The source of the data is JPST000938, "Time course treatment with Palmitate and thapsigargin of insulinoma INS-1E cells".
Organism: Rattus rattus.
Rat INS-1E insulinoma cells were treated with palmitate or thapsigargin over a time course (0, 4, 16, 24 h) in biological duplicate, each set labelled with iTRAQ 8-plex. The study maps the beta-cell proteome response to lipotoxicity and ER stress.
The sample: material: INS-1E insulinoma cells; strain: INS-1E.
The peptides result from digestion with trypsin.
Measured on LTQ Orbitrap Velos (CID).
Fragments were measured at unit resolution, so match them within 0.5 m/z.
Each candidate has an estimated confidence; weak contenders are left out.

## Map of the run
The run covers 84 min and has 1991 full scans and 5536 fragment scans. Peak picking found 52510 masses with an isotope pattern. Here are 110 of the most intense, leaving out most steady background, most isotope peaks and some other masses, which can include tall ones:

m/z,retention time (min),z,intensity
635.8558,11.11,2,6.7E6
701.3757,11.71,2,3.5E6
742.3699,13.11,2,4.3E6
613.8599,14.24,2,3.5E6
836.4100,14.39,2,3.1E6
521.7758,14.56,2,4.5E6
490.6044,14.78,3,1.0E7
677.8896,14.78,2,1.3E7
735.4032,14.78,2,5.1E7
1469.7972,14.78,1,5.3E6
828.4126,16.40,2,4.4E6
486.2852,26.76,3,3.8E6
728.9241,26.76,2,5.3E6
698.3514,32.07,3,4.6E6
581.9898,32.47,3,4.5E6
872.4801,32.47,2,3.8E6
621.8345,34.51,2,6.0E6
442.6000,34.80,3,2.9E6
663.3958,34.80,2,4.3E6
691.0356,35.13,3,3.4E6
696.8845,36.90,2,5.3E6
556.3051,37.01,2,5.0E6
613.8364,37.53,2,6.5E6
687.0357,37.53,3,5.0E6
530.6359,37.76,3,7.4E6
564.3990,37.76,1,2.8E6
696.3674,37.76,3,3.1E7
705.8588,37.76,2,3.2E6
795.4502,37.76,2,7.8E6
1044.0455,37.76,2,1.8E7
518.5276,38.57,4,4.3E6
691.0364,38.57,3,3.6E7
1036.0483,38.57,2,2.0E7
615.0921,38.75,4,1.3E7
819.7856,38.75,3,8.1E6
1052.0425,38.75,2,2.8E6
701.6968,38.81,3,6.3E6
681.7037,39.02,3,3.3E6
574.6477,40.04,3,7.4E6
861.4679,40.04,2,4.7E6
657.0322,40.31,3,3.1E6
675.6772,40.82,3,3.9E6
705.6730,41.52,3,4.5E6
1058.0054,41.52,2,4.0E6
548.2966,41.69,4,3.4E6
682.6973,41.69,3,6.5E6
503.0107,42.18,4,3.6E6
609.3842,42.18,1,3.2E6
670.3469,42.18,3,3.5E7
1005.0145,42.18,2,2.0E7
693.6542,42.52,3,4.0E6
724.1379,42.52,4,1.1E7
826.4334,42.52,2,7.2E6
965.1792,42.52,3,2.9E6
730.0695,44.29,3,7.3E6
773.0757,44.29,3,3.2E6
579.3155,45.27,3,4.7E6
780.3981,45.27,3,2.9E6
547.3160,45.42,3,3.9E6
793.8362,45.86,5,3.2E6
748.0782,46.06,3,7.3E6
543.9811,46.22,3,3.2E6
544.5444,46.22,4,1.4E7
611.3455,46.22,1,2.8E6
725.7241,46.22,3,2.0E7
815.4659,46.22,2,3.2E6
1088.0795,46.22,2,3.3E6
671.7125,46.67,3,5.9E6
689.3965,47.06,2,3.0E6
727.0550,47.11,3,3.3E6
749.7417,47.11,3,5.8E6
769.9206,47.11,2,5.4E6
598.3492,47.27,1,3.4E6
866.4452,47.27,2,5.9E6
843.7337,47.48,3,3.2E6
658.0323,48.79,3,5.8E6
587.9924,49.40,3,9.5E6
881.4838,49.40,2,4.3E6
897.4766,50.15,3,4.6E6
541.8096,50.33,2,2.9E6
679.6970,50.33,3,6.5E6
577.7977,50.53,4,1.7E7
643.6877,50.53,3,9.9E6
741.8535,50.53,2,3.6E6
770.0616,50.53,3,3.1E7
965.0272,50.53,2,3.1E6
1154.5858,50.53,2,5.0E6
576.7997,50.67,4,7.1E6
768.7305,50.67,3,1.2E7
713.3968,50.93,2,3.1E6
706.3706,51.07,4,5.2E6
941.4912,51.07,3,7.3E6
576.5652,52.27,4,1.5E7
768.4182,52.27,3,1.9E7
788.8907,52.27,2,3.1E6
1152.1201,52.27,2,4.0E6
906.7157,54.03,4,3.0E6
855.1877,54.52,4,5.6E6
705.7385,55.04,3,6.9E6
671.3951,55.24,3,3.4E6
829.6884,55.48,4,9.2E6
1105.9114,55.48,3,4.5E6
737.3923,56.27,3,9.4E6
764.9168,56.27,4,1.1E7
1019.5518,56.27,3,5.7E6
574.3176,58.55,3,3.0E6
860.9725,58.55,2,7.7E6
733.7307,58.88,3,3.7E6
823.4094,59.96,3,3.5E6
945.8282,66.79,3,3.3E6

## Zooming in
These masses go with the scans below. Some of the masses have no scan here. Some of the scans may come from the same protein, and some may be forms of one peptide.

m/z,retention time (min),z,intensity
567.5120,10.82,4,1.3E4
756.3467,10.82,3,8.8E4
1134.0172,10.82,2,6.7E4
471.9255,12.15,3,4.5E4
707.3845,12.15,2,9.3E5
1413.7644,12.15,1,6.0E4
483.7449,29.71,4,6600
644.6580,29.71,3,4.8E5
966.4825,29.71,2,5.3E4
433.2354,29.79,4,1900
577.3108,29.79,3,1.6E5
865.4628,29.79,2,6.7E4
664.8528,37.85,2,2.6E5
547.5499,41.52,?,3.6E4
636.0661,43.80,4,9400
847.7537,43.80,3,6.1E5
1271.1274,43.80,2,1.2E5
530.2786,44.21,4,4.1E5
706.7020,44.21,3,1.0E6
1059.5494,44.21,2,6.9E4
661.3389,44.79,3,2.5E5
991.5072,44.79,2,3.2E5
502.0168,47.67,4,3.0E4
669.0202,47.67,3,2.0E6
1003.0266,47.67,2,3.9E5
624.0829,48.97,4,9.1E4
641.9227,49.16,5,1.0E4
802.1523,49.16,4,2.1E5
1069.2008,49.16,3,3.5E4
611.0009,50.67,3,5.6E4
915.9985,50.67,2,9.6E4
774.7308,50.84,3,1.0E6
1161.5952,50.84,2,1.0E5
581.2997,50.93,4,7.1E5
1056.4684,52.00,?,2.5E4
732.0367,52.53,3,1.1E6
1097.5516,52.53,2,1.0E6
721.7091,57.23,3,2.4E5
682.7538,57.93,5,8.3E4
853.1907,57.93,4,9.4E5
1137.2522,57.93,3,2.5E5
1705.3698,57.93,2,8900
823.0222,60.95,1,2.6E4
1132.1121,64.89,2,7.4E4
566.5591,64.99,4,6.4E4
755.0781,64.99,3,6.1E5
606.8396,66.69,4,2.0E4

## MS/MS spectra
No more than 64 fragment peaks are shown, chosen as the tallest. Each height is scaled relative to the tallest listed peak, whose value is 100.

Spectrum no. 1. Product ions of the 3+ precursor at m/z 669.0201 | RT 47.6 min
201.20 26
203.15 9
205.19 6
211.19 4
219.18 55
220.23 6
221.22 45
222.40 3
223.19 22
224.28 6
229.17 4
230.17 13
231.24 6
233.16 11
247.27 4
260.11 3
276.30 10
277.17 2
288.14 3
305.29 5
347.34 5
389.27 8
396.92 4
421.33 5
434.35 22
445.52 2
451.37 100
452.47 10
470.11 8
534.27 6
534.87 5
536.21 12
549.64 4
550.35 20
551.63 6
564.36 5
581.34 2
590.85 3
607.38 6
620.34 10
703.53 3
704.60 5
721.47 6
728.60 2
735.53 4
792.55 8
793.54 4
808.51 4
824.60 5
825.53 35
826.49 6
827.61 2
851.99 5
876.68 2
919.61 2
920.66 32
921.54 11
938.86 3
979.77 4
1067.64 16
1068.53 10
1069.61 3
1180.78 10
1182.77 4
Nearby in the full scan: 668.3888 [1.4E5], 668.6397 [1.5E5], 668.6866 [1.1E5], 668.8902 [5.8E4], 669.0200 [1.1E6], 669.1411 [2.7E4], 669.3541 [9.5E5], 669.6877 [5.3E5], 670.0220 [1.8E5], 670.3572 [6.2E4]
Rank 1: [iTRAQ8plex]-EGETAQFLC[Carbamidomethyl]DVK[iTRAQ8plex] (secure)
Assigned peaks:
b1	434.35
y1	451.37
y1+i	452.47
y2	550.35
b8^2	590.85
y7^2	607.38
b3	620.34
b4-H2O	703.53
b4	721.47
b10^2	728.60
b5	792.55
b5+i	793.54
y4-NH3	808.51
y4	825.53
y4+i	826.49
b6	920.66
b6+i	921.54
b7	1067.64
b7+i	1068.53
b8	1180.78

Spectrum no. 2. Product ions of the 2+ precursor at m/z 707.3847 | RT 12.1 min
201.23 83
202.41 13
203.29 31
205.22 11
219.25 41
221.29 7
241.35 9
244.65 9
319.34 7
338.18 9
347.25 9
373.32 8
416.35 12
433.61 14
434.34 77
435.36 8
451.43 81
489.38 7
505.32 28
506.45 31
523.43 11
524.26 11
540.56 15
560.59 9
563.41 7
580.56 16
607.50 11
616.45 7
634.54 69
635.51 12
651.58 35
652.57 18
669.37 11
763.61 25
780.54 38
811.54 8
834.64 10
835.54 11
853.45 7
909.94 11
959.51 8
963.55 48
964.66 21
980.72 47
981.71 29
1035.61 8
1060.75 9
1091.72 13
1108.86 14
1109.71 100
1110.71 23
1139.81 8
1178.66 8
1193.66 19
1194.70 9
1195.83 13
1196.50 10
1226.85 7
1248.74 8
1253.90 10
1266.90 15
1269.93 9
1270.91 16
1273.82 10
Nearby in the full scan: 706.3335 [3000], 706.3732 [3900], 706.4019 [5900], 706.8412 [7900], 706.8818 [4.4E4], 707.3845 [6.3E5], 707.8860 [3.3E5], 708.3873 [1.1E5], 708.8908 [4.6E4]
Rank 1: [iTRAQ8plex]-EAEEAEK[iTRAQ8plex] (secure)
Assigned peaks:
b1	434.34
b1+i	435.36
y1	451.43
b2	505.32
y2-NH3	563.41
y2	580.56
b3-H2O	616.45
b3	634.54
b3+i	635.51
y3	651.58
y3+i	652.57
b4 or y4-NH3	763.61
y4	780.54
b5	834.64
b6	963.55
b6+i	964.66
y6	980.72
y6+i	981.71

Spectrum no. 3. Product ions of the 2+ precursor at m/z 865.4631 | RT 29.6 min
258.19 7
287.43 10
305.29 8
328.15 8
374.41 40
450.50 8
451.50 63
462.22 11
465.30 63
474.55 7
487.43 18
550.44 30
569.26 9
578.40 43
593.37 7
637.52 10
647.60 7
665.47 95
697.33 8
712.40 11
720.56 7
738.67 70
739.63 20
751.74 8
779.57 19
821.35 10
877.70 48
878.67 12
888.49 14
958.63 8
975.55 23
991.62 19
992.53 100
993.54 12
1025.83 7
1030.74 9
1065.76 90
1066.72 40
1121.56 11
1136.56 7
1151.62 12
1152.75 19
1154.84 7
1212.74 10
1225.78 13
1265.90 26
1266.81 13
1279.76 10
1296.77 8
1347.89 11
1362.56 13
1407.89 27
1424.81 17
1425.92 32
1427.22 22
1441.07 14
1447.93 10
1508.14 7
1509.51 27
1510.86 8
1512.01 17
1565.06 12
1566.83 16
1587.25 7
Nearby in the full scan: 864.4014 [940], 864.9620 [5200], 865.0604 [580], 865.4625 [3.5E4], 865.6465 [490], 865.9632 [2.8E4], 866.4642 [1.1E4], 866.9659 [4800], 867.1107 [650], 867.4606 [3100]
Rank 1: [iTRAQ8plex]-C[Carbamidomethyl]LSPDDSTVK[iTRAQ8plex] (secure)
Assigned peaks:
y1	451.50
b1	465.30
y2 or a2	550.44
b2	578.40
a3	637.52
b3-H2O	647.60
b3	665.47
y4-H2O	720.56
y4	738.67
y4+i	739.63
b5	877.70
b5+i	878.67
b6	992.53
b6+i	993.54
y7	1065.76
y7+i	1066.72
y8	1152.75
y9	1265.90
y9+i	1266.81
b9	1279.76

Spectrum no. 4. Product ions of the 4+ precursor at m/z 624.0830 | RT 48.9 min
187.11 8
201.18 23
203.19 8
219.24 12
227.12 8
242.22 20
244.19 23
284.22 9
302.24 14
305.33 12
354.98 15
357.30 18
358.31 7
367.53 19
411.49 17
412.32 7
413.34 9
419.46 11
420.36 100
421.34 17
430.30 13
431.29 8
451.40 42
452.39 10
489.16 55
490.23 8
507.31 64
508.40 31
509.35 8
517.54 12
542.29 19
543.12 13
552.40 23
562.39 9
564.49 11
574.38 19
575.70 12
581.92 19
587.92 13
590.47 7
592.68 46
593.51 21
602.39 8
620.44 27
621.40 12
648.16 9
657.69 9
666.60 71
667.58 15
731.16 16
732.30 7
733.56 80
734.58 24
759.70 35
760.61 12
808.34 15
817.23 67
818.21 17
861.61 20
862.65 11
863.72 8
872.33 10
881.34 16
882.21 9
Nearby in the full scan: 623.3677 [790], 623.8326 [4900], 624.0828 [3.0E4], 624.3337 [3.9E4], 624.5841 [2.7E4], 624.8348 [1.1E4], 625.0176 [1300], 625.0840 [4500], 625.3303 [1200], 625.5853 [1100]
Rank 1: [iTRAQ8plex]-DSLLQDGEFTM[Oxidation]DLRTK[iTRAQ8plex] (secure)
Assigned peaks:
y3^2	354.98
y4^2	411.49
b1	420.36
b1+i	421.34
y1	451.40
y1+i	452.39
b2	507.31
y2	552.40
b8^2	581.92
b3-H2O	602.39
b3	620.44
b3+i	621.40
y8^2	666.60
y9^2	731.16
b4	733.56
b4+i	734.58
y10^2	759.70
y11^2	817.23
b5	861.61
b5+i	862.65
y12^2	881.34

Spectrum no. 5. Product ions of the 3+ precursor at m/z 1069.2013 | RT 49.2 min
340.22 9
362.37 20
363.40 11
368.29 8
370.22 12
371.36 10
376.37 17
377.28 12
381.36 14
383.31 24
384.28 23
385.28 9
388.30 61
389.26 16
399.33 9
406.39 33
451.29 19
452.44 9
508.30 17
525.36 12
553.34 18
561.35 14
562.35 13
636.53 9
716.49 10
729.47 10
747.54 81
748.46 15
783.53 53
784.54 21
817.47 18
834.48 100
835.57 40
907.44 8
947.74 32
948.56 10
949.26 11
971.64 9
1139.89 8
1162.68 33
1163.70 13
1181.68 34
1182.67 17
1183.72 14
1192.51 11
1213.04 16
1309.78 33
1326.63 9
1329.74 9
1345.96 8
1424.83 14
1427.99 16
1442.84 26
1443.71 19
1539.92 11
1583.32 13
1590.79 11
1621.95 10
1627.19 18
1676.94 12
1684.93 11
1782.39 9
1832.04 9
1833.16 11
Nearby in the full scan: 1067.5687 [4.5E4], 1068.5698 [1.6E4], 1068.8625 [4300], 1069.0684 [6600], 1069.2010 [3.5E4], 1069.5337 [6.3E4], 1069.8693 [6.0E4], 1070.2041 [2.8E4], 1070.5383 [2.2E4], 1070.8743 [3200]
Rank 1: [iTRAQ8plex]-TFTEPSVDFNHSDDFTNISPAQK[iTRAQ8plex] (secure)
Assigned peaks:
b1	406.39
y1	451.29
a2	525.36
b2	553.34
y2-H2O	561.35
b3-H2O	636.53
y4-H2O	729.47
y4	747.54
y4+i	748.46
b4	783.53
b4+i	784.54
y5-NH3	817.47
y5	834.48
y5+i	835.57
y6	947.74
y6+i	948.56
b14^2	949.26
y8	1162.68
b8	1181.68
b8+i	1182.67
y9	1309.78
y10	1424.83
b10	1442.84
b10+i	1443.71
y11	1539.92

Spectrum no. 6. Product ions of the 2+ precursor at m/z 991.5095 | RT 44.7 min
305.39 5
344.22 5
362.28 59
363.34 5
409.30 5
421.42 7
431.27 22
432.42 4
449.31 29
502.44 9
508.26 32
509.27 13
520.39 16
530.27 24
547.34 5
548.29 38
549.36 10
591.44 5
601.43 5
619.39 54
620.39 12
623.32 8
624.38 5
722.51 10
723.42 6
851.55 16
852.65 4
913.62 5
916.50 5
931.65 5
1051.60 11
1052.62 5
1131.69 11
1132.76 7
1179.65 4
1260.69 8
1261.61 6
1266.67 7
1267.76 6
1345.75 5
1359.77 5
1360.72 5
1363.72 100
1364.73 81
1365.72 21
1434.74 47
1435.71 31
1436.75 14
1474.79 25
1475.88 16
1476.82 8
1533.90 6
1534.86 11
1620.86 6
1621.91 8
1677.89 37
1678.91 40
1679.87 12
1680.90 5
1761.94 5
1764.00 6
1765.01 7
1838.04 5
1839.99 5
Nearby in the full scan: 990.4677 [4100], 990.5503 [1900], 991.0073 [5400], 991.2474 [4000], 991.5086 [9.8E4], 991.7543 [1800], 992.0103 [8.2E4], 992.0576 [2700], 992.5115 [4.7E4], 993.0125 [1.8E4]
Rank 1: [iTRAQ8plex]-GSVAPSQAEEVDVFSR (secure)
Assigned peaks:
b1	362.28
b1+i	363.34
y3	409.30
a2	421.42
b2-H2O	431.27
b2-H2O+i	432.42
b2	449.31
y4	508.26
y4+i	509.27
a3	520.39
b3-H2O	530.27
b3	548.29
b3+i	549.36
a4	591.44
b4-H2O	601.43
b4	619.39
b4+i	620.39
y5	623.32
y6	722.51
y6+i	723.42
y7	851.55
y7+i	852.65
b7-H2O	913.62
b7	931.65
y9	1051.60
y9+i	1052.62
b9	1131.69
b9+i	1132.76
y10	1179.65
b10	1260.69
b10+i	1261.61
y11	1266.67
y11+i	1267.76
y12-H2O	1345.75
b11	1359.77
b11+i	1360.72
y12	1363.72
y12+i	1364.73
y13	1434.74
y13+i	1435.71
b12	1474.79
b12+i	1475.88
y14	1533.90
y15	1620.86
y15+i	1621.91

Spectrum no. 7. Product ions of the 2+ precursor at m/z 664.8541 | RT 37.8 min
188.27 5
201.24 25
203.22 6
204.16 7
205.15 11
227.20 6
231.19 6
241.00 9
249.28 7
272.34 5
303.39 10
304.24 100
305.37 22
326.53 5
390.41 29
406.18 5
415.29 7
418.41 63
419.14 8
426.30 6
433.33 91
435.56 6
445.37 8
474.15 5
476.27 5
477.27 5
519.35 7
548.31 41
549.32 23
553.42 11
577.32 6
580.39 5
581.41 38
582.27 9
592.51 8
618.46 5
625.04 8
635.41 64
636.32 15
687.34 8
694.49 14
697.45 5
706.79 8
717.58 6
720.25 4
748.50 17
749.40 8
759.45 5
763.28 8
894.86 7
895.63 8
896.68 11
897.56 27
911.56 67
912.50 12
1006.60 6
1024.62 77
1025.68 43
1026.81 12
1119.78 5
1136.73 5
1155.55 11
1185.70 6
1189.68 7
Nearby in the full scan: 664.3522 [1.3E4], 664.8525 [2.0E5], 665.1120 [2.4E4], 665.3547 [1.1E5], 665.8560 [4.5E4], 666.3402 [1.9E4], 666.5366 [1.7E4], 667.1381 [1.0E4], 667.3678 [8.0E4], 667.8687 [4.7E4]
Rank 1: [iTRAQ8plex]-LYLSDEER (secure)
Assigned peaks:
y2	304.24
a1	390.41
y3-H2O	415.29
b1	418.41
y3	433.33
y4	548.31
a2	553.42
b2	581.41
b2+i	582.27
y5	635.41
y5+i	636.32
b3	694.49
y6	748.50
y6+i	749.40
b5	896.68
y7	911.56
y7+i	912.50
b7-H2O	1136.73

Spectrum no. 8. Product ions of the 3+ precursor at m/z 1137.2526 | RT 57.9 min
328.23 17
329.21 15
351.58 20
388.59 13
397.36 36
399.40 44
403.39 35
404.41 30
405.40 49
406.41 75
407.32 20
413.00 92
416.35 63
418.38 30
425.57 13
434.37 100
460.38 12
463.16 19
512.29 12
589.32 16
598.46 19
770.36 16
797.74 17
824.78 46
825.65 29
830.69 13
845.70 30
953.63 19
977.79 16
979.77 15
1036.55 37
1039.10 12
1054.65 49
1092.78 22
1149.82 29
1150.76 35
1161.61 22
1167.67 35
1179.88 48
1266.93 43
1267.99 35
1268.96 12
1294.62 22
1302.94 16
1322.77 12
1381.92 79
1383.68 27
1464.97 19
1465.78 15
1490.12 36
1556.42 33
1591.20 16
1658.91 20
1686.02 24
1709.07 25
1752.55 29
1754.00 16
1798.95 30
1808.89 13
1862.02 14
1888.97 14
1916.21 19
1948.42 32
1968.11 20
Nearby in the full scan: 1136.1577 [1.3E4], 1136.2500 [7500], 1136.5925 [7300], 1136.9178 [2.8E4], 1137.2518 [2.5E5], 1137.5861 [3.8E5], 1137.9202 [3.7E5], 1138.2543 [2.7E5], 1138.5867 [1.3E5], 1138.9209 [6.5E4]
Rank 1: [iTRAQ8plex]-EYQVETIVDTLC[Carbamidomethyl]TNM[Oxidation]LSDK[iTRAQ8plex]EQLR (secure)
Assigned peaks:
y3-NH3	399.40
a1	406.41
b4^2	413.00
y3	416.35
b1	434.37
b4	824.78
b4+i	825.65
b5	953.63
y5	977.79
b6	1054.65
y6	1092.78
b7-H2O	1149.82
b17-H2O^2 or b7-NH3	1150.76
b7	1167.67
y7	1179.88
b8	1266.93
b8+i	1267.99
b9	1381.92
b10-H2O	1464.97
b10-H2O+i	1465.78

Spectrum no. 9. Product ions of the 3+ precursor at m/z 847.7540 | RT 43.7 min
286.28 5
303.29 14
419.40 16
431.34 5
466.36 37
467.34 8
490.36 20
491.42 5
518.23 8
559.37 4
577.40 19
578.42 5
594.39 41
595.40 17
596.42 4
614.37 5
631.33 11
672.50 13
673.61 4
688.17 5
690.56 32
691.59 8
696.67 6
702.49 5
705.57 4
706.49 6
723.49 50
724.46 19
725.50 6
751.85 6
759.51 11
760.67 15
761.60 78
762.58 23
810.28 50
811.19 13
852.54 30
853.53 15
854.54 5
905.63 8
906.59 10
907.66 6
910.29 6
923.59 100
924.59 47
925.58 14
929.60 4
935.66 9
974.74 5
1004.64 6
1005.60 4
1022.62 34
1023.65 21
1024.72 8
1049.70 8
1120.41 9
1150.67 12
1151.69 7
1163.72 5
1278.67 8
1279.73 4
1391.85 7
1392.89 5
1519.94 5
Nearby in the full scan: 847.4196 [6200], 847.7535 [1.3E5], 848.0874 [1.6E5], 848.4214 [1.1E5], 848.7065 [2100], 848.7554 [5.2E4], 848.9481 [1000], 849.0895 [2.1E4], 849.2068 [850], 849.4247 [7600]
Rank 1: [iTRAQ8plex]-NASLASSNNDLQVAEEQYQR (secure)
Assigned peaks:
y2-NH3	286.28
y2	303.29
b1	419.40
y3	466.36
y3+i	467.34
b2	490.36
b2+i	491.42
b3-H2O	559.37
b3 or y4-NH3	577.40
y4	594.39
y4+i	595.40
b4-H2O	672.50
b4-H2O+i	673.61
b4	690.56
b4+i	691.59
b11^2	696.67
y5-NH3	706.49
y5	723.49
y5+i	724.46
b12^2	760.67
b5	761.60
b5+i	762.58
b13^2	810.28
y6	852.54
y6+i	853.53
y7-H2O	905.63
y7-NH3	906.59
b15^2	910.29
y7	923.59
y7+i	924.59
b7	935.66
y8-H2O	1004.64
y8	1022.62
y8+i	1023.65
b8	1049.70
b18^2	1120.41
y9	1150.67
y9+i	1151.69
b9	1163.72
b10	1278.67
b10+i	1279.73
b11	1391.85
b11+i	1392.89
b12	1519.94

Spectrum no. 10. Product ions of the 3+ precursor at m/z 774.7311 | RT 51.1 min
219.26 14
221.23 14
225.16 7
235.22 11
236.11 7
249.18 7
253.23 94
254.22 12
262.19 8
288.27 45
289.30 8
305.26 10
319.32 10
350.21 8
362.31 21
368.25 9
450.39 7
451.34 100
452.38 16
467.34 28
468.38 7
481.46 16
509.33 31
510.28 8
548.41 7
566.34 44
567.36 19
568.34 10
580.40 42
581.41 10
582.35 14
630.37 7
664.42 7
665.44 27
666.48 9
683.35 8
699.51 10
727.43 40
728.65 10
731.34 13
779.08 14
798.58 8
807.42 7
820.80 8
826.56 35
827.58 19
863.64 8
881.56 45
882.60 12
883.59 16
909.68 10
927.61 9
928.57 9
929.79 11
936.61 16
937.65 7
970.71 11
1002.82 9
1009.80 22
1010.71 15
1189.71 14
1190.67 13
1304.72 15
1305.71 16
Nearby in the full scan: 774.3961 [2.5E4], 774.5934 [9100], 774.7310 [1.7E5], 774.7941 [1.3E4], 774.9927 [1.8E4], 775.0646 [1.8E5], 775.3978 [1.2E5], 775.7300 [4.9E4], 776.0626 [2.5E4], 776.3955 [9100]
Rank 1: [iTRAQ8plex]-GFAFVTFDDHDTVDK[iTRAQ8plex] (secure)
Assigned peaks:
b1	362.31
y1	451.34
y1+i	452.38
a2	481.46
b2	509.33
b2+i	510.28
y2-H2O	548.41
y2	566.34
b3	580.40
b3+i	581.41
y3	665.44
y3+i	666.48
a4	699.51
b4	727.43
b11^2	779.08
y11^2	798.58
b5	826.56
b5+i	827.58
y5	881.56
y5+i	882.60
b6	927.61
b14^2	936.61
b8	1189.71
b8+i	1190.67
b9	1304.72
b9+i	1305.71

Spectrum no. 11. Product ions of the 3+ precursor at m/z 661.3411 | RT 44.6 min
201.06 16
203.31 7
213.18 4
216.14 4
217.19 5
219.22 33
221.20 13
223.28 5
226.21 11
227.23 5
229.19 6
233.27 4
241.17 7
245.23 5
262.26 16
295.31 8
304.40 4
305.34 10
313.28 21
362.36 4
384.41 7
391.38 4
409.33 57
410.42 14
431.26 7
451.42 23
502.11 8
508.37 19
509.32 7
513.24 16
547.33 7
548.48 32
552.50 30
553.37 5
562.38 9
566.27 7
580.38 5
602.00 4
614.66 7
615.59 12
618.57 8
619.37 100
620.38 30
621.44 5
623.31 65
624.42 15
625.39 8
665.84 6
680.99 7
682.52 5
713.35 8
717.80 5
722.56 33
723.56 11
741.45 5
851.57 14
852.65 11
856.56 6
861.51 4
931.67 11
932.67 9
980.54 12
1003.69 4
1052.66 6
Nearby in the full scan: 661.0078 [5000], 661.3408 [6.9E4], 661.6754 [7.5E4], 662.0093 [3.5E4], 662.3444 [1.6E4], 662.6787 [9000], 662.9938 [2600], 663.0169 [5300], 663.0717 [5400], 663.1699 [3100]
The same neutral mass as scan 6, in a different charge state and at about the same time. The peaks in common include that scan's b3, b4, b7, y3, y4, y5, y6 and y7.
Rank 1: [iTRAQ8plex]-GSVAPSQAEEVDVFSR (secure)
Assigned peaks:
y2-NH3	245.23
y2	262.26
b1	362.36
y3-H2O	391.38
y3	409.33
y3+i	410.42
b2-H2O	431.26
b8^2	502.11
y4	508.37
y4+i	509.32
b3	548.48
b4	619.37
b4+i	620.38
y5	623.31
y5+i	624.42
y12^2	682.52
y6	722.56
y6+i	723.56
y7	851.57
b7	931.67
y8	980.54

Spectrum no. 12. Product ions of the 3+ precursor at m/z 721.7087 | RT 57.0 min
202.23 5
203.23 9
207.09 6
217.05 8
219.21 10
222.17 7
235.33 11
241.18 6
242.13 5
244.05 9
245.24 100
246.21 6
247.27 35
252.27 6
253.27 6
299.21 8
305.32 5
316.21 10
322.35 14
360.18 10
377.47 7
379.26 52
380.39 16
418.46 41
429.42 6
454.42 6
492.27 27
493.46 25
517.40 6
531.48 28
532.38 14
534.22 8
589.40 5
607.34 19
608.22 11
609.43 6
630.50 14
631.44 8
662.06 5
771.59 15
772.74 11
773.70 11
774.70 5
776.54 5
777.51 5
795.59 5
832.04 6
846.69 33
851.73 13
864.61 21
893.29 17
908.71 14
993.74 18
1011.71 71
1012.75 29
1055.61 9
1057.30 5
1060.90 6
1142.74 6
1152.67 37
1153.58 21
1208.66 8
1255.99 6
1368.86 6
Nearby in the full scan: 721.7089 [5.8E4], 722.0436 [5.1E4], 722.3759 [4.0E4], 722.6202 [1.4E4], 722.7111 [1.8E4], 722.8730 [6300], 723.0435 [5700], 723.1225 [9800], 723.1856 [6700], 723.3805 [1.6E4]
Rank 1: [iTRAQ8plex]-IIVM[Oxidation]SFPM[Oxidation]DSVDIGFR (secure)
Assigned peaks:
y2-NH3	305.32
y2	322.35
y3	379.26
y3+i	380.39
b1	418.46
y4	492.27
b2	531.48
y5-H2O	589.40
y5	607.34
b3	630.50
y7-NH3	776.54
b5-H2O	846.69
b5	864.61
b13^2	893.29
b6-H2O	993.74
b6	1011.71
b6+i	1012.75
y9	1055.61
y10	1152.67
y10+i	1153.58

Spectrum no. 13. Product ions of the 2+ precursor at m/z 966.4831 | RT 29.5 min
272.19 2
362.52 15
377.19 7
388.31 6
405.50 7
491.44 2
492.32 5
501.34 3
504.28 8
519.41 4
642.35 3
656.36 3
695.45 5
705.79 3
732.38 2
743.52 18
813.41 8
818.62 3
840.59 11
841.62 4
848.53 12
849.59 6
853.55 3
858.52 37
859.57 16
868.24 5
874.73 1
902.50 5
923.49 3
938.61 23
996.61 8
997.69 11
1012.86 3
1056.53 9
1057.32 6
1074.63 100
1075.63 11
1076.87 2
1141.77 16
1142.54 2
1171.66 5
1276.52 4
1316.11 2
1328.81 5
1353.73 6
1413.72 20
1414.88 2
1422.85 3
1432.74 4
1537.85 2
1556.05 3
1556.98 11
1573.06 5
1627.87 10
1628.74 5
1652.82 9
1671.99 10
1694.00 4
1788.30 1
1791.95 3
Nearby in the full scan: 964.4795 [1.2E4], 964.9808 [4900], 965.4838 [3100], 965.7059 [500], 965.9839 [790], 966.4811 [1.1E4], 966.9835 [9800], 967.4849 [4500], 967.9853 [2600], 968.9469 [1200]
Rank 1: [iTRAQ8plex]-TLHSDPEGSVIDDSR (secure)
Assigned peaks:
y3	377.19
a2	491.44
y4	492.32
b2-H2O	501.34
b2	519.41
b3	656.36
b4	743.52
b5-H2O	840.59
b5-H2O+i	841.62
y8	848.53
y8+i	849.59
b5	858.52
b5+i	859.57
b6-NH3	938.61
y10-H2O	1056.53
y10	1074.63
y10+i	1075.63
b8	1141.77
y11-H2O	1171.66
y12	1276.52
y13	1413.72
y13+i	1414.88
b11-H2O	1422.85
b12-H2O	1537.85
b12	1556.05
b13-H2O	1652.82

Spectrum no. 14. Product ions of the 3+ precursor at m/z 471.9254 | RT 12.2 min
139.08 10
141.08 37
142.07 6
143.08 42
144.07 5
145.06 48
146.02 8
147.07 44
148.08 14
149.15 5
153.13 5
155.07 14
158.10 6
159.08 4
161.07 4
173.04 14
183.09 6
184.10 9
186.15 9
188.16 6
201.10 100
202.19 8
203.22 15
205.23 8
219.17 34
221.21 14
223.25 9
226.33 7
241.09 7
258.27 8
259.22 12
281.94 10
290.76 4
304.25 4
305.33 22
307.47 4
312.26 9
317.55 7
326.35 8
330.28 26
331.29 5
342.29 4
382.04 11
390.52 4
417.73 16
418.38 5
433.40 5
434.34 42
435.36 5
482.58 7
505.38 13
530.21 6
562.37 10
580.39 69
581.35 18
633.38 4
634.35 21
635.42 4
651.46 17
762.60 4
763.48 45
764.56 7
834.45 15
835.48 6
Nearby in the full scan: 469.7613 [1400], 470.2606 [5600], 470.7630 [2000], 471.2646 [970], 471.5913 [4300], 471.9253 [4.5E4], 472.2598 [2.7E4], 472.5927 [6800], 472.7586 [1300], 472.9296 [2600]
The same neutral mass as scan 2, in a different charge state and at about the same time. Recurring here: that scan's b1, b2, b3, b5, y2 and y3.
Rank 1: [iTRAQ8plex]-EAEEAEK[iTRAQ8plex] (secure)
Assigned peaks:
y1^2	226.33
y2^2	290.76
y3^2	326.35
b5^2	417.73
y1-H2O	433.40
b1	434.34
b1+i	435.36
b2	505.38
y2-H2O	562.37
y2	580.39
y2+i	581.35
b3	634.35
b3+i	635.42
y3	651.46
b4	763.48
b4+i	764.56
b5	834.45
b5+i	835.48

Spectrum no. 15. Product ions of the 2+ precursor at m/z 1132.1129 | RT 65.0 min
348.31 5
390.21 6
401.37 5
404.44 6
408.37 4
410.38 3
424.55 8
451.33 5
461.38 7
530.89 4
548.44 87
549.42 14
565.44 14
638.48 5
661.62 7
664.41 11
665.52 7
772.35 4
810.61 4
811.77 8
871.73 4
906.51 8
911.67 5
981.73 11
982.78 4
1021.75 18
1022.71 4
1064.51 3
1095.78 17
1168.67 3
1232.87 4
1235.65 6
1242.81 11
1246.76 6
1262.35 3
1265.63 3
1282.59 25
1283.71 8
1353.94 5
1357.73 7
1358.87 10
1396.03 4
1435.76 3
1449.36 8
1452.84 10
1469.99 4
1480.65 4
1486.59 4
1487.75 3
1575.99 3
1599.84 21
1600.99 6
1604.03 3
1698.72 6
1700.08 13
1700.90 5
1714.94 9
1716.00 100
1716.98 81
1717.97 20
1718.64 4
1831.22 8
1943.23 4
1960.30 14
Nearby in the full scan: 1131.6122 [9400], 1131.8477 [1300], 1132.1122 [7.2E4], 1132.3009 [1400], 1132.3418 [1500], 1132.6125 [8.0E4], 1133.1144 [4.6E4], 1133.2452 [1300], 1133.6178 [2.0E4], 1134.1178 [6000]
Rank 1: [iTRAQ8plex]-FLVFVANFDENDPK[iTRAQ8plex] (secure)
Assigned peaks:
a1	424.55
y1	451.33
y2	548.44
y2+i	549.42
b2	565.44
b3	664.41
y5	906.51
b6	981.73
b6+i	982.78
y6	1021.75
y6+i	1022.71
b7	1095.78
y7	1168.67
b8	1242.81
y8-NH3	1265.63
y8	1282.59
y8+i	1283.71
b9	1357.73
y10-NH3	1435.76
y10	1452.84
b10-NH3	1469.99
y11	1599.84
b12	1716.00
b12+i	1716.98

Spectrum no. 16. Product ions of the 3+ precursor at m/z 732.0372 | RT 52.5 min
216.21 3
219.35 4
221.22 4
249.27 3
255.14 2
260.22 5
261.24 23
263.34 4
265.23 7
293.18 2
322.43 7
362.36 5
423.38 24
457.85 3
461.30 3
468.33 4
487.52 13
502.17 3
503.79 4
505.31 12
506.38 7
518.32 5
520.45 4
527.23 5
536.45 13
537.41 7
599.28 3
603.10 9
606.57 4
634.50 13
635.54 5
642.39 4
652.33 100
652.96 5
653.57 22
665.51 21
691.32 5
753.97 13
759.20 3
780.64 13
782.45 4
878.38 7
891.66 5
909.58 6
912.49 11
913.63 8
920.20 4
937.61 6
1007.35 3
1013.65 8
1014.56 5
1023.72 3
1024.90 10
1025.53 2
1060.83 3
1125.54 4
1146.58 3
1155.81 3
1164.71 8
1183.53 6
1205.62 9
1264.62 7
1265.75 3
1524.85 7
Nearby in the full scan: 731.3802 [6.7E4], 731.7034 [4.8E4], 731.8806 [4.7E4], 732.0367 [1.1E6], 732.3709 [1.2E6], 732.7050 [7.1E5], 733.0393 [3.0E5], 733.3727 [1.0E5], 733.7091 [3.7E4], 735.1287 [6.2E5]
Rank 1: [iTRAQ8plex]-TVFPYTGTNEDELTFR (secure)
Assigned peaks:
y2	322.43
y3	423.38
b2-H2O	487.52
b2	505.31
y4	536.45
b3-H2O or b9-H2O^2	634.50
b3	652.33
y5	665.51
y6	780.64
y7	909.58
b5	912.49
b5+i	913.63
b6	1013.65
b6+i	1014.56
y8	1023.72
y10-NH3	1164.71
y13-H2O	1524.85

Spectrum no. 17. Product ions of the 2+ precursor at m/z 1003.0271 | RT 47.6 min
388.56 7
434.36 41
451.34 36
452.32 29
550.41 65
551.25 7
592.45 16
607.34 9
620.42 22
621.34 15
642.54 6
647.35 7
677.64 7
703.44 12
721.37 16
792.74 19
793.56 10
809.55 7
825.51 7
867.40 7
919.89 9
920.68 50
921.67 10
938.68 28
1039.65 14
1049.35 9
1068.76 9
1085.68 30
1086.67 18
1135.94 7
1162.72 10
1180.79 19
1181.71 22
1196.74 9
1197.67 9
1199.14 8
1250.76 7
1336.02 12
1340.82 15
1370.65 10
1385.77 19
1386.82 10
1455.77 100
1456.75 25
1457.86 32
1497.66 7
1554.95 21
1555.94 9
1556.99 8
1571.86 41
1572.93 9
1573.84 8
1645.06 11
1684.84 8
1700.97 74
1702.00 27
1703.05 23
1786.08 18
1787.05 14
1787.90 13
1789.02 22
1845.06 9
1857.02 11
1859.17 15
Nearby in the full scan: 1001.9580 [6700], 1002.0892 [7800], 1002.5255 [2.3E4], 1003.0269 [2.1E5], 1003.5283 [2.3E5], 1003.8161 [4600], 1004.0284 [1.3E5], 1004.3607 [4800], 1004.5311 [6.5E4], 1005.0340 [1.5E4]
Same neutral mass as scan 1, in a different charge state and at about the same time. The peaks in common include that scan's b4, b5, b6, b8, y1, y2, y4 and y7^2.
Rank 1: [iTRAQ8plex]-EGETAQFLC[Carbamidomethyl]DVK[iTRAQ8plex] (secure)
Assigned peaks:
b1	434.36
y1	451.34
y2	550.41
y2+i	551.25
a3	592.45
y7^2	607.34
b3	620.42
y3-H2O	647.35
b4-H2O	703.44
b4	721.37
b5	792.74
b5+i	793.56
y4	825.51
b6	920.68
b6+i	921.67
y5	938.68
a7	1039.65
y6-NH3	1068.76
y6	1085.68
y6+i	1086.67
b8-H2O	1162.72
b8	1180.79
y7-NH3	1196.74
b9	1340.82
y9	1385.77
y9+i	1386.82
b10	1455.77
b10+i	1456.75
y10-NH3	1497.66
b11 or y11-NH3	1554.95
y11	1571.86
y11+i	1572.93

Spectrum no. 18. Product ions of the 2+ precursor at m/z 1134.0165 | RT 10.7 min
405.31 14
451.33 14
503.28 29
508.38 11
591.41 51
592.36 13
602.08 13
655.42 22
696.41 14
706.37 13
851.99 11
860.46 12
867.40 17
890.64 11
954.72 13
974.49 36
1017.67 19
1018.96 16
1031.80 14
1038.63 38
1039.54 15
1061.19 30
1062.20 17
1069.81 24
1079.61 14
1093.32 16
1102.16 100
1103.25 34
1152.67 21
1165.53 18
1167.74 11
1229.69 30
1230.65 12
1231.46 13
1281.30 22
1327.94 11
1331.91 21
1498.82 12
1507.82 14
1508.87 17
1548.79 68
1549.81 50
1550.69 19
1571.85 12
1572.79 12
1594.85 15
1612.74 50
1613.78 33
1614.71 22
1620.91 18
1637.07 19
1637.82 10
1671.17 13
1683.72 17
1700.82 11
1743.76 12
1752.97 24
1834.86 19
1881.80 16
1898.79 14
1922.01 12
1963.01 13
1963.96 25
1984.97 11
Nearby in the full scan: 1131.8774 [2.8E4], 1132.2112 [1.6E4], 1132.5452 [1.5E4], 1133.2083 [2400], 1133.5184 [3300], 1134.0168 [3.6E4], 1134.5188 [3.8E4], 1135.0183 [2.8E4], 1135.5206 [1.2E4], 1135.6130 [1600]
Rank 1: [iTRAQ8plex]-M[Oxidation]DEARDNAC[Carbamidomethyl]NDM[Oxidation]GK[iTRAQ8plex] (secure)
Assigned peaks:
y1	451.33
y2	508.38
y3	655.42
b3	696.41
b6	1038.63
b6+i	1039.54
b7	1152.67
y8	1229.69
y8+i	1230.65
y11	1571.85
y11+i	1572.79
b11-H2O	1594.85
b11	1612.74
b11+i	1613.78
y12	1700.82

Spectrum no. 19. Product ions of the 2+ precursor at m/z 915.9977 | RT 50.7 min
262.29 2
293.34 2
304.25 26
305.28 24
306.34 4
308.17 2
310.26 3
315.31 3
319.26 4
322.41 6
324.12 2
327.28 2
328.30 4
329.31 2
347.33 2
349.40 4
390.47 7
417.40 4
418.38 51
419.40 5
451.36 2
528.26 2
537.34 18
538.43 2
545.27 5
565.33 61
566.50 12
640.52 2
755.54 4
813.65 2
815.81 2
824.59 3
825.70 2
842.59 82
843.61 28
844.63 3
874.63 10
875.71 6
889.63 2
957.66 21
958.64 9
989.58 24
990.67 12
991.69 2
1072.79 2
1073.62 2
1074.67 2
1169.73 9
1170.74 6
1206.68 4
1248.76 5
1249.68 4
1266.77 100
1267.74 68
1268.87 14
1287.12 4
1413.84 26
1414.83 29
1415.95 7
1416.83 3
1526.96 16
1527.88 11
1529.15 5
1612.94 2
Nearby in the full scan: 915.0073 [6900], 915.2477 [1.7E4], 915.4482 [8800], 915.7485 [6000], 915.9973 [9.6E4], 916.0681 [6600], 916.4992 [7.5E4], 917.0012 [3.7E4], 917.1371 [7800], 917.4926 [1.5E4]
Rank 1: [iTRAQ8plex]-LFPPDDSPLPVSSR (secure)
Assigned peaks:
y2	262.29
y3	349.40
a1	390.47
b1	418.38
b1+i	419.40
b2	565.33
b2+i	566.50
y6-H2O	640.52
y7	755.54
y8-H2O	824.59
y8-H2O+i	825.70
y8	842.59
y8+i	843.61
b5	874.63
b5+i	875.71
y9	957.66
y9+i	958.64
b6	989.58
b6+i	990.67
y10	1072.79
y11	1169.73
y11+i	1170.74
y12-H2O	1248.76
y12	1266.77
y12+i	1267.74
y13	1413.84

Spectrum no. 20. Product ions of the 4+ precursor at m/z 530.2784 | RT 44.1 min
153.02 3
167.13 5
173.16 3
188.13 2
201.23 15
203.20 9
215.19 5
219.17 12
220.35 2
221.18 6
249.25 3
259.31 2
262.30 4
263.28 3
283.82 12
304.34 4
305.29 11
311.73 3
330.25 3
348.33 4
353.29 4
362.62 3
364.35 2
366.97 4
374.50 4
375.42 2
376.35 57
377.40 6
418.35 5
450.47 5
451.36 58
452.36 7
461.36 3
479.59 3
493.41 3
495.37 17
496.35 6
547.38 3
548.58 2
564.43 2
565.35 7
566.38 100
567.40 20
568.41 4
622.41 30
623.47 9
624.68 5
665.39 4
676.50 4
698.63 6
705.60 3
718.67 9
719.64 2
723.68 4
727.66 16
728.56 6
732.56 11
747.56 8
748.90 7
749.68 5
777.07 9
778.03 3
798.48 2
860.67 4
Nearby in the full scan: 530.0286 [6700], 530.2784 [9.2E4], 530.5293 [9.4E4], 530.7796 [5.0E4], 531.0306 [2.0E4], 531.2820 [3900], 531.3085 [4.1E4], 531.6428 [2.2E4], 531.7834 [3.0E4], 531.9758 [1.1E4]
Against scan 10, the neutral mass is about 204.09 Da lighter. The peaks in common include scan 10's y1, y2, y3 and y11^2. Moved by the same mass: that scan's b3 to 376.35 (b1 here), b5 to 622.41 (b3 here).
Rank 1: [iTRAQ8plex]-AFVTFDDHDTVDK[iTRAQ8plex] (secure)
Assigned peaks:
y2^2	283.82
a1	348.33
b1	376.35
b1+i	377.40
y1	451.36
y1+i	452.36
a2	495.37
y2	566.38
b3	622.41
b3+i	623.47
y3	665.39
b10-H2O^2	718.67
b10^2	727.66
y10^2	748.90
b11^2	777.07
y11^2	798.48

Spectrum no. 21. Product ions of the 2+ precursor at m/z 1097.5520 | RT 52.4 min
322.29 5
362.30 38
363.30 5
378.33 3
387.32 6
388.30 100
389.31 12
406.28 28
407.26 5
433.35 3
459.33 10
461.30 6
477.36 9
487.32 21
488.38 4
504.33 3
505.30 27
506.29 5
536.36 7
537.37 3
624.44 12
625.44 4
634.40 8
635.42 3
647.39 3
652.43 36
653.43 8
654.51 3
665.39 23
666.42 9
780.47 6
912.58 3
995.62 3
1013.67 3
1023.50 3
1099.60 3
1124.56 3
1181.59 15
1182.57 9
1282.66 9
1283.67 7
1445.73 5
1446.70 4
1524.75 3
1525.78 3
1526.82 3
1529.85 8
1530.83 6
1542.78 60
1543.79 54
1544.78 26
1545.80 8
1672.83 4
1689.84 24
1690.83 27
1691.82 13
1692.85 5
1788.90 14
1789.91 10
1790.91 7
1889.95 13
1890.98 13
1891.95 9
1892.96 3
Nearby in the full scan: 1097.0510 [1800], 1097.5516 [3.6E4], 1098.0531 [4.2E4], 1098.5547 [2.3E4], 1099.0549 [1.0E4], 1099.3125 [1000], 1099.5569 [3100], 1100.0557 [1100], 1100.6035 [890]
The same neutral mass as scan 16, at another charge and at about the same time. Recurring here: scan 16's b3, b5, b6, y2, y4, y5, y6 and y8.
Rank 1: [iTRAQ8plex]-TVFPYTGTNEDELTFR (secure)
Assigned peaks:
y2	322.29
a1	378.33
b1	406.28
b1+i	407.26
a2	477.36
b2-H2O	487.32
b2	505.30
b2+i	506.29
y4	536.36
y4+i	537.37
a3	624.44
b3-H2O	634.40
y5-H2O	647.39
b3	652.43
b3+i	653.43
y5	665.39
y5+i	666.42
y6	780.47
b5	912.58
b6-H2O	995.62
b6	1013.67
y8	1023.50
y9	1124.56
y10	1181.59
y10+i	1182.57
y11	1282.66
y11+i	1283.67
y12	1445.73
y12+i	1446.70
y13-H2O	1524.75
b11	1529.85
b11+i	1530.83
y13	1542.78
y13+i	1543.79
y14-NH3	1672.83
y14	1689.84
y14+i	1690.83
y15	1788.90
y15+i	1789.91

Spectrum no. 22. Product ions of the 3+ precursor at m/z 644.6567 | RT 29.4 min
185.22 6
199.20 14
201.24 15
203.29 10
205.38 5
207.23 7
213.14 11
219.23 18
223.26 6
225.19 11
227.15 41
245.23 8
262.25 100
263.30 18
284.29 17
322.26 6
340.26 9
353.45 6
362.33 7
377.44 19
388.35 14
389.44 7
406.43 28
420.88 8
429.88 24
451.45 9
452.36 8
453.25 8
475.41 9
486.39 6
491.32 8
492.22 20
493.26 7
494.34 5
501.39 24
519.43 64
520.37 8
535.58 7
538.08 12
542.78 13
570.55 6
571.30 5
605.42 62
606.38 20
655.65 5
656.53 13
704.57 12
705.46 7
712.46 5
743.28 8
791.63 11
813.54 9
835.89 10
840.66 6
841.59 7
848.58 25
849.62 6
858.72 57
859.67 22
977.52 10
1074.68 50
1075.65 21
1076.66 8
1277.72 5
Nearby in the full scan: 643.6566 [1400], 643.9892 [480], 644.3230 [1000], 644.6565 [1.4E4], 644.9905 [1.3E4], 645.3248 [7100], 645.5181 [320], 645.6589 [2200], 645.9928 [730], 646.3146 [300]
The same neutral mass as scan 13, in a different charge state and at about the same time. The peaks in common include scan 13's b2, b3, b5, y3, y4, y8 and y10.
Rank 1: [iTRAQ8plex]-TLHSDPEGSVIDDSR (secure)
Assigned peaks:
y2-NH3	245.23
y2	262.25
y3	377.44
b1	406.43
b5^2	429.88
y4-NH3	475.41
y4	492.22
y4+i	493.26
b2-H2O	501.39
b2	519.43
b2+i	520.37
y10^2	538.08
b7^2	542.78
y5	605.42
y5+i	606.38
b10-H2O^2	655.65
b3	656.53
y6	704.57
y6+i	705.46
y7	791.63
b13^2	835.89
b5-H2O	840.66
y8	848.58
y8+i	849.62
b5	858.72
b5+i	859.67
y9	977.52
y10	1074.68
y10+i	1075.65

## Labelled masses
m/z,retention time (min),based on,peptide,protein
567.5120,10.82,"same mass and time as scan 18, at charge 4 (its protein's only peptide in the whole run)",[iTRAQ8plex]-M[Oxidation]DEARDNAC[Carbamidomethyl]NDM[Oxidation]GK[iTRAQ8plex],Grcc10 (rests on one peptide)
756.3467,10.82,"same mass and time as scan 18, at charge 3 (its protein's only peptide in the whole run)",[iTRAQ8plex]-M[Oxidation]DEARDNAC[Carbamidomethyl]NDM[Oxidation]GK[iTRAQ8plex],Grcc10 (rests on one peptide)
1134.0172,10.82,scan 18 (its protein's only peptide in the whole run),[iTRAQ8plex]-M[Oxidation]DEARDNAC[Carbamidomethyl]NDM[Oxidation]GK[iTRAQ8plex],Grcc10 (rests on one peptide)
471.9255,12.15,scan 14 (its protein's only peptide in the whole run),[iTRAQ8plex]-EAEEAEK[iTRAQ8plex],Rwdd1 (rests on one peptide)
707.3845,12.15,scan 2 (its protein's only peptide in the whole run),[iTRAQ8plex]-EAEEAEK[iTRAQ8plex],Rwdd1 (rests on one peptide)
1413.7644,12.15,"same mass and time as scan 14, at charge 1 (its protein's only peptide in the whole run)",[iTRAQ8plex]-EAEEAEK[iTRAQ8plex],Rwdd1 (rests on one peptide)
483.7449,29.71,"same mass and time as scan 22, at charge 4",[iTRAQ8plex]-TLHSDPEGSVIDDSR,Aip
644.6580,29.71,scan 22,[iTRAQ8plex]-TLHSDPEGSVIDDSR,Aip
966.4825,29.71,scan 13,[iTRAQ8plex]-TLHSDPEGSVIDDSR,Aip
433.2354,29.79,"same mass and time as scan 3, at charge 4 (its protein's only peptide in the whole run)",[iTRAQ8plex]-C[Carbamidomethyl]LSPDDSTVK[iTRAQ8plex],Map1a (rests on one peptide)
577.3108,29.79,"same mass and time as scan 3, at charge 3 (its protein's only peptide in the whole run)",[iTRAQ8plex]-C[Carbamidomethyl]LSPDDSTVK[iTRAQ8plex],Map1a (rests on one peptide)
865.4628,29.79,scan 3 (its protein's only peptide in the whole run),[iTRAQ8plex]-C[Carbamidomethyl]LSPDDSTVK[iTRAQ8plex],Map1a (rests on one peptide)
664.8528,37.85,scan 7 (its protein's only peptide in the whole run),[iTRAQ8plex]-LYLSDEER,Plekhm1 (rests on one peptide)
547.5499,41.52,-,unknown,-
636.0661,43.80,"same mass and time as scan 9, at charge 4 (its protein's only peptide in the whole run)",[iTRAQ8plex]-NASLASSNNDLQVAEEQYQR,Golga3 (rests on one peptide)
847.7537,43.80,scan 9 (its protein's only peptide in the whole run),[iTRAQ8plex]-NASLASSNNDLQVAEEQYQR,Golga3 (rests on one peptide)
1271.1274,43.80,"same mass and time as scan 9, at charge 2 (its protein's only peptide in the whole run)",[iTRAQ8plex]-NASLASSNNDLQVAEEQYQR,Golga3 (rests on one peptide)
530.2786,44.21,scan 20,[iTRAQ8plex]-AFVTFDDHDTVDK[iTRAQ8plex],Hnrnpa3
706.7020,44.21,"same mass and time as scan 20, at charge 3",[iTRAQ8plex]-AFVTFDDHDTVDK[iTRAQ8plex],Hnrnpa3
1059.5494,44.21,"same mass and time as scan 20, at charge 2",[iTRAQ8plex]-AFVTFDDHDTVDK[iTRAQ8plex],Hnrnpa3
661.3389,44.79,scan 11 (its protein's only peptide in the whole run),[iTRAQ8plex]-GSVAPSQAEEVDVFSR,Aak1 (rests on one peptide)
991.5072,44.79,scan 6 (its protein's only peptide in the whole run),[iTRAQ8plex]-GSVAPSQAEEVDVFSR,Aak1 (rests on one peptide)
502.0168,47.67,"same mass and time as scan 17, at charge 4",[iTRAQ8plex]-EGETAQFLC[Carbamidomethyl]DVK[iTRAQ8plex],Aip
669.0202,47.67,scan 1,[iTRAQ8plex]-EGETAQFLC[Carbamidomethyl]DVK[iTRAQ8plex],Aip
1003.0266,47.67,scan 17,[iTRAQ8plex]-EGETAQFLC[Carbamidomethyl]DVK[iTRAQ8plex],Aip
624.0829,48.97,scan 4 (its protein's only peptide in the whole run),[iTRAQ8plex]-DSLLQDGEFTM[Oxidation]DLRTK[iTRAQ8plex],Pfn1 (rests on one peptide)
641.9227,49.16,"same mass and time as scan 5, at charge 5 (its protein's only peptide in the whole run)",[iTRAQ8plex]-TFTEPSVDFNHSDDFTNISPAQK[iTRAQ8plex],Rictor (rests on one peptide)
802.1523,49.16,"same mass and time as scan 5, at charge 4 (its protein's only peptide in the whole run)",[iTRAQ8plex]-TFTEPSVDFNHSDDFTNISPAQK[iTRAQ8plex],Rictor (rests on one peptide)
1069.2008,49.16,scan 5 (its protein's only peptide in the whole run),[iTRAQ8plex]-TFTEPSVDFNHSDDFTNISPAQK[iTRAQ8plex],Rictor (rests on one peptide)
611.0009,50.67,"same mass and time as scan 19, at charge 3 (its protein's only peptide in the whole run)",[iTRAQ8plex]-LFPPDDSPLPVSSR,Srsf11 (rests on one peptide)
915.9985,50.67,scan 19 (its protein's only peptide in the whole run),[iTRAQ8plex]-LFPPDDSPLPVSSR,Srsf11 (rests on one peptide)
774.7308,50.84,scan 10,[iTRAQ8plex]-GFAFVTFDDHDTVDK[iTRAQ8plex],Hnrnpa3
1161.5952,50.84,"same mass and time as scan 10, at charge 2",[iTRAQ8plex]-GFAFVTFDDHDTVDK[iTRAQ8plex],Hnrnpa3
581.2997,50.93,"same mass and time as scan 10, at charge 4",[iTRAQ8plex]-GFAFVTFDDHDTVDK[iTRAQ8plex],Hnrnpa3
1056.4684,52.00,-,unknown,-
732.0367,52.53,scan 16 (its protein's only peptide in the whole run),[iTRAQ8plex]-TVFPYTGTNEDELTFR,Cd2ap (rests on one peptide)
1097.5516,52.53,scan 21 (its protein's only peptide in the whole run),[iTRAQ8plex]-TVFPYTGTNEDELTFR,Cd2ap (rests on one peptide)
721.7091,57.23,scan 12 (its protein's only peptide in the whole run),[iTRAQ8plex]-IIVM[Oxidation]SFPM[Oxidation]DSVDIGFR,Dnajc6 (rests on one peptide)
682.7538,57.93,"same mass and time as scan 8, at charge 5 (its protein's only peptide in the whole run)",[iTRAQ8plex]-EYQVETIVDTLC[Carbamidomethyl]TNM[Oxidation]LSDK[iTRAQ8plex]EQLR,Cand1 (rests on one peptide)
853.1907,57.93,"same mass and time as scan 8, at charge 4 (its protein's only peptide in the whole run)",[iTRAQ8plex]-EYQVETIVDTLC[Carbamidomethyl]TNM[Oxidation]LSDK[iTRAQ8plex]EQLR,Cand1 (rests on one peptide)
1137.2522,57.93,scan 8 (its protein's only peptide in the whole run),[iTRAQ8plex]-EYQVETIVDTLC[Carbamidomethyl]TNM[Oxidation]LSDK[iTRAQ8plex]EQLR,Cand1 (rests on one peptide)
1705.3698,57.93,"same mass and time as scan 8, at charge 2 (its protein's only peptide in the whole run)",[iTRAQ8plex]-EYQVETIVDTLC[Carbamidomethyl]TNM[Oxidation]LSDK[iTRAQ8plex]EQLR,Cand1 (rests on one peptide)
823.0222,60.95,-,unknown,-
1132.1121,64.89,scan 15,[iTRAQ8plex]-FLVFVANFDENDPK[iTRAQ8plex],Gdi1
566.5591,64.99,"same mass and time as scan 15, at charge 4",[iTRAQ8plex]-FLVFVANFDENDPK[iTRAQ8plex],Gdi1
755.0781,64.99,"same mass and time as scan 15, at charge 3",[iTRAQ8plex]-FLVFVANFDENDPK[iTRAQ8plex],Gdi1
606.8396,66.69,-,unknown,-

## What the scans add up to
- Scans 1, 13, 17 and 22: 2 peptides of AH receptor-interacting protein (Aip, Q5FWY5, Rattus norvegicus). These scans cover residues 40-54 and 82-93 of its 330 residues.
- Scans 10 and 20: 2 peptides of Heterogeneous nuclear ribonucleoprotein A3 (Hnrnpa3, Q6URK4, Rattus norvegicus). These scans cover residues 168-182 of its 379 residues.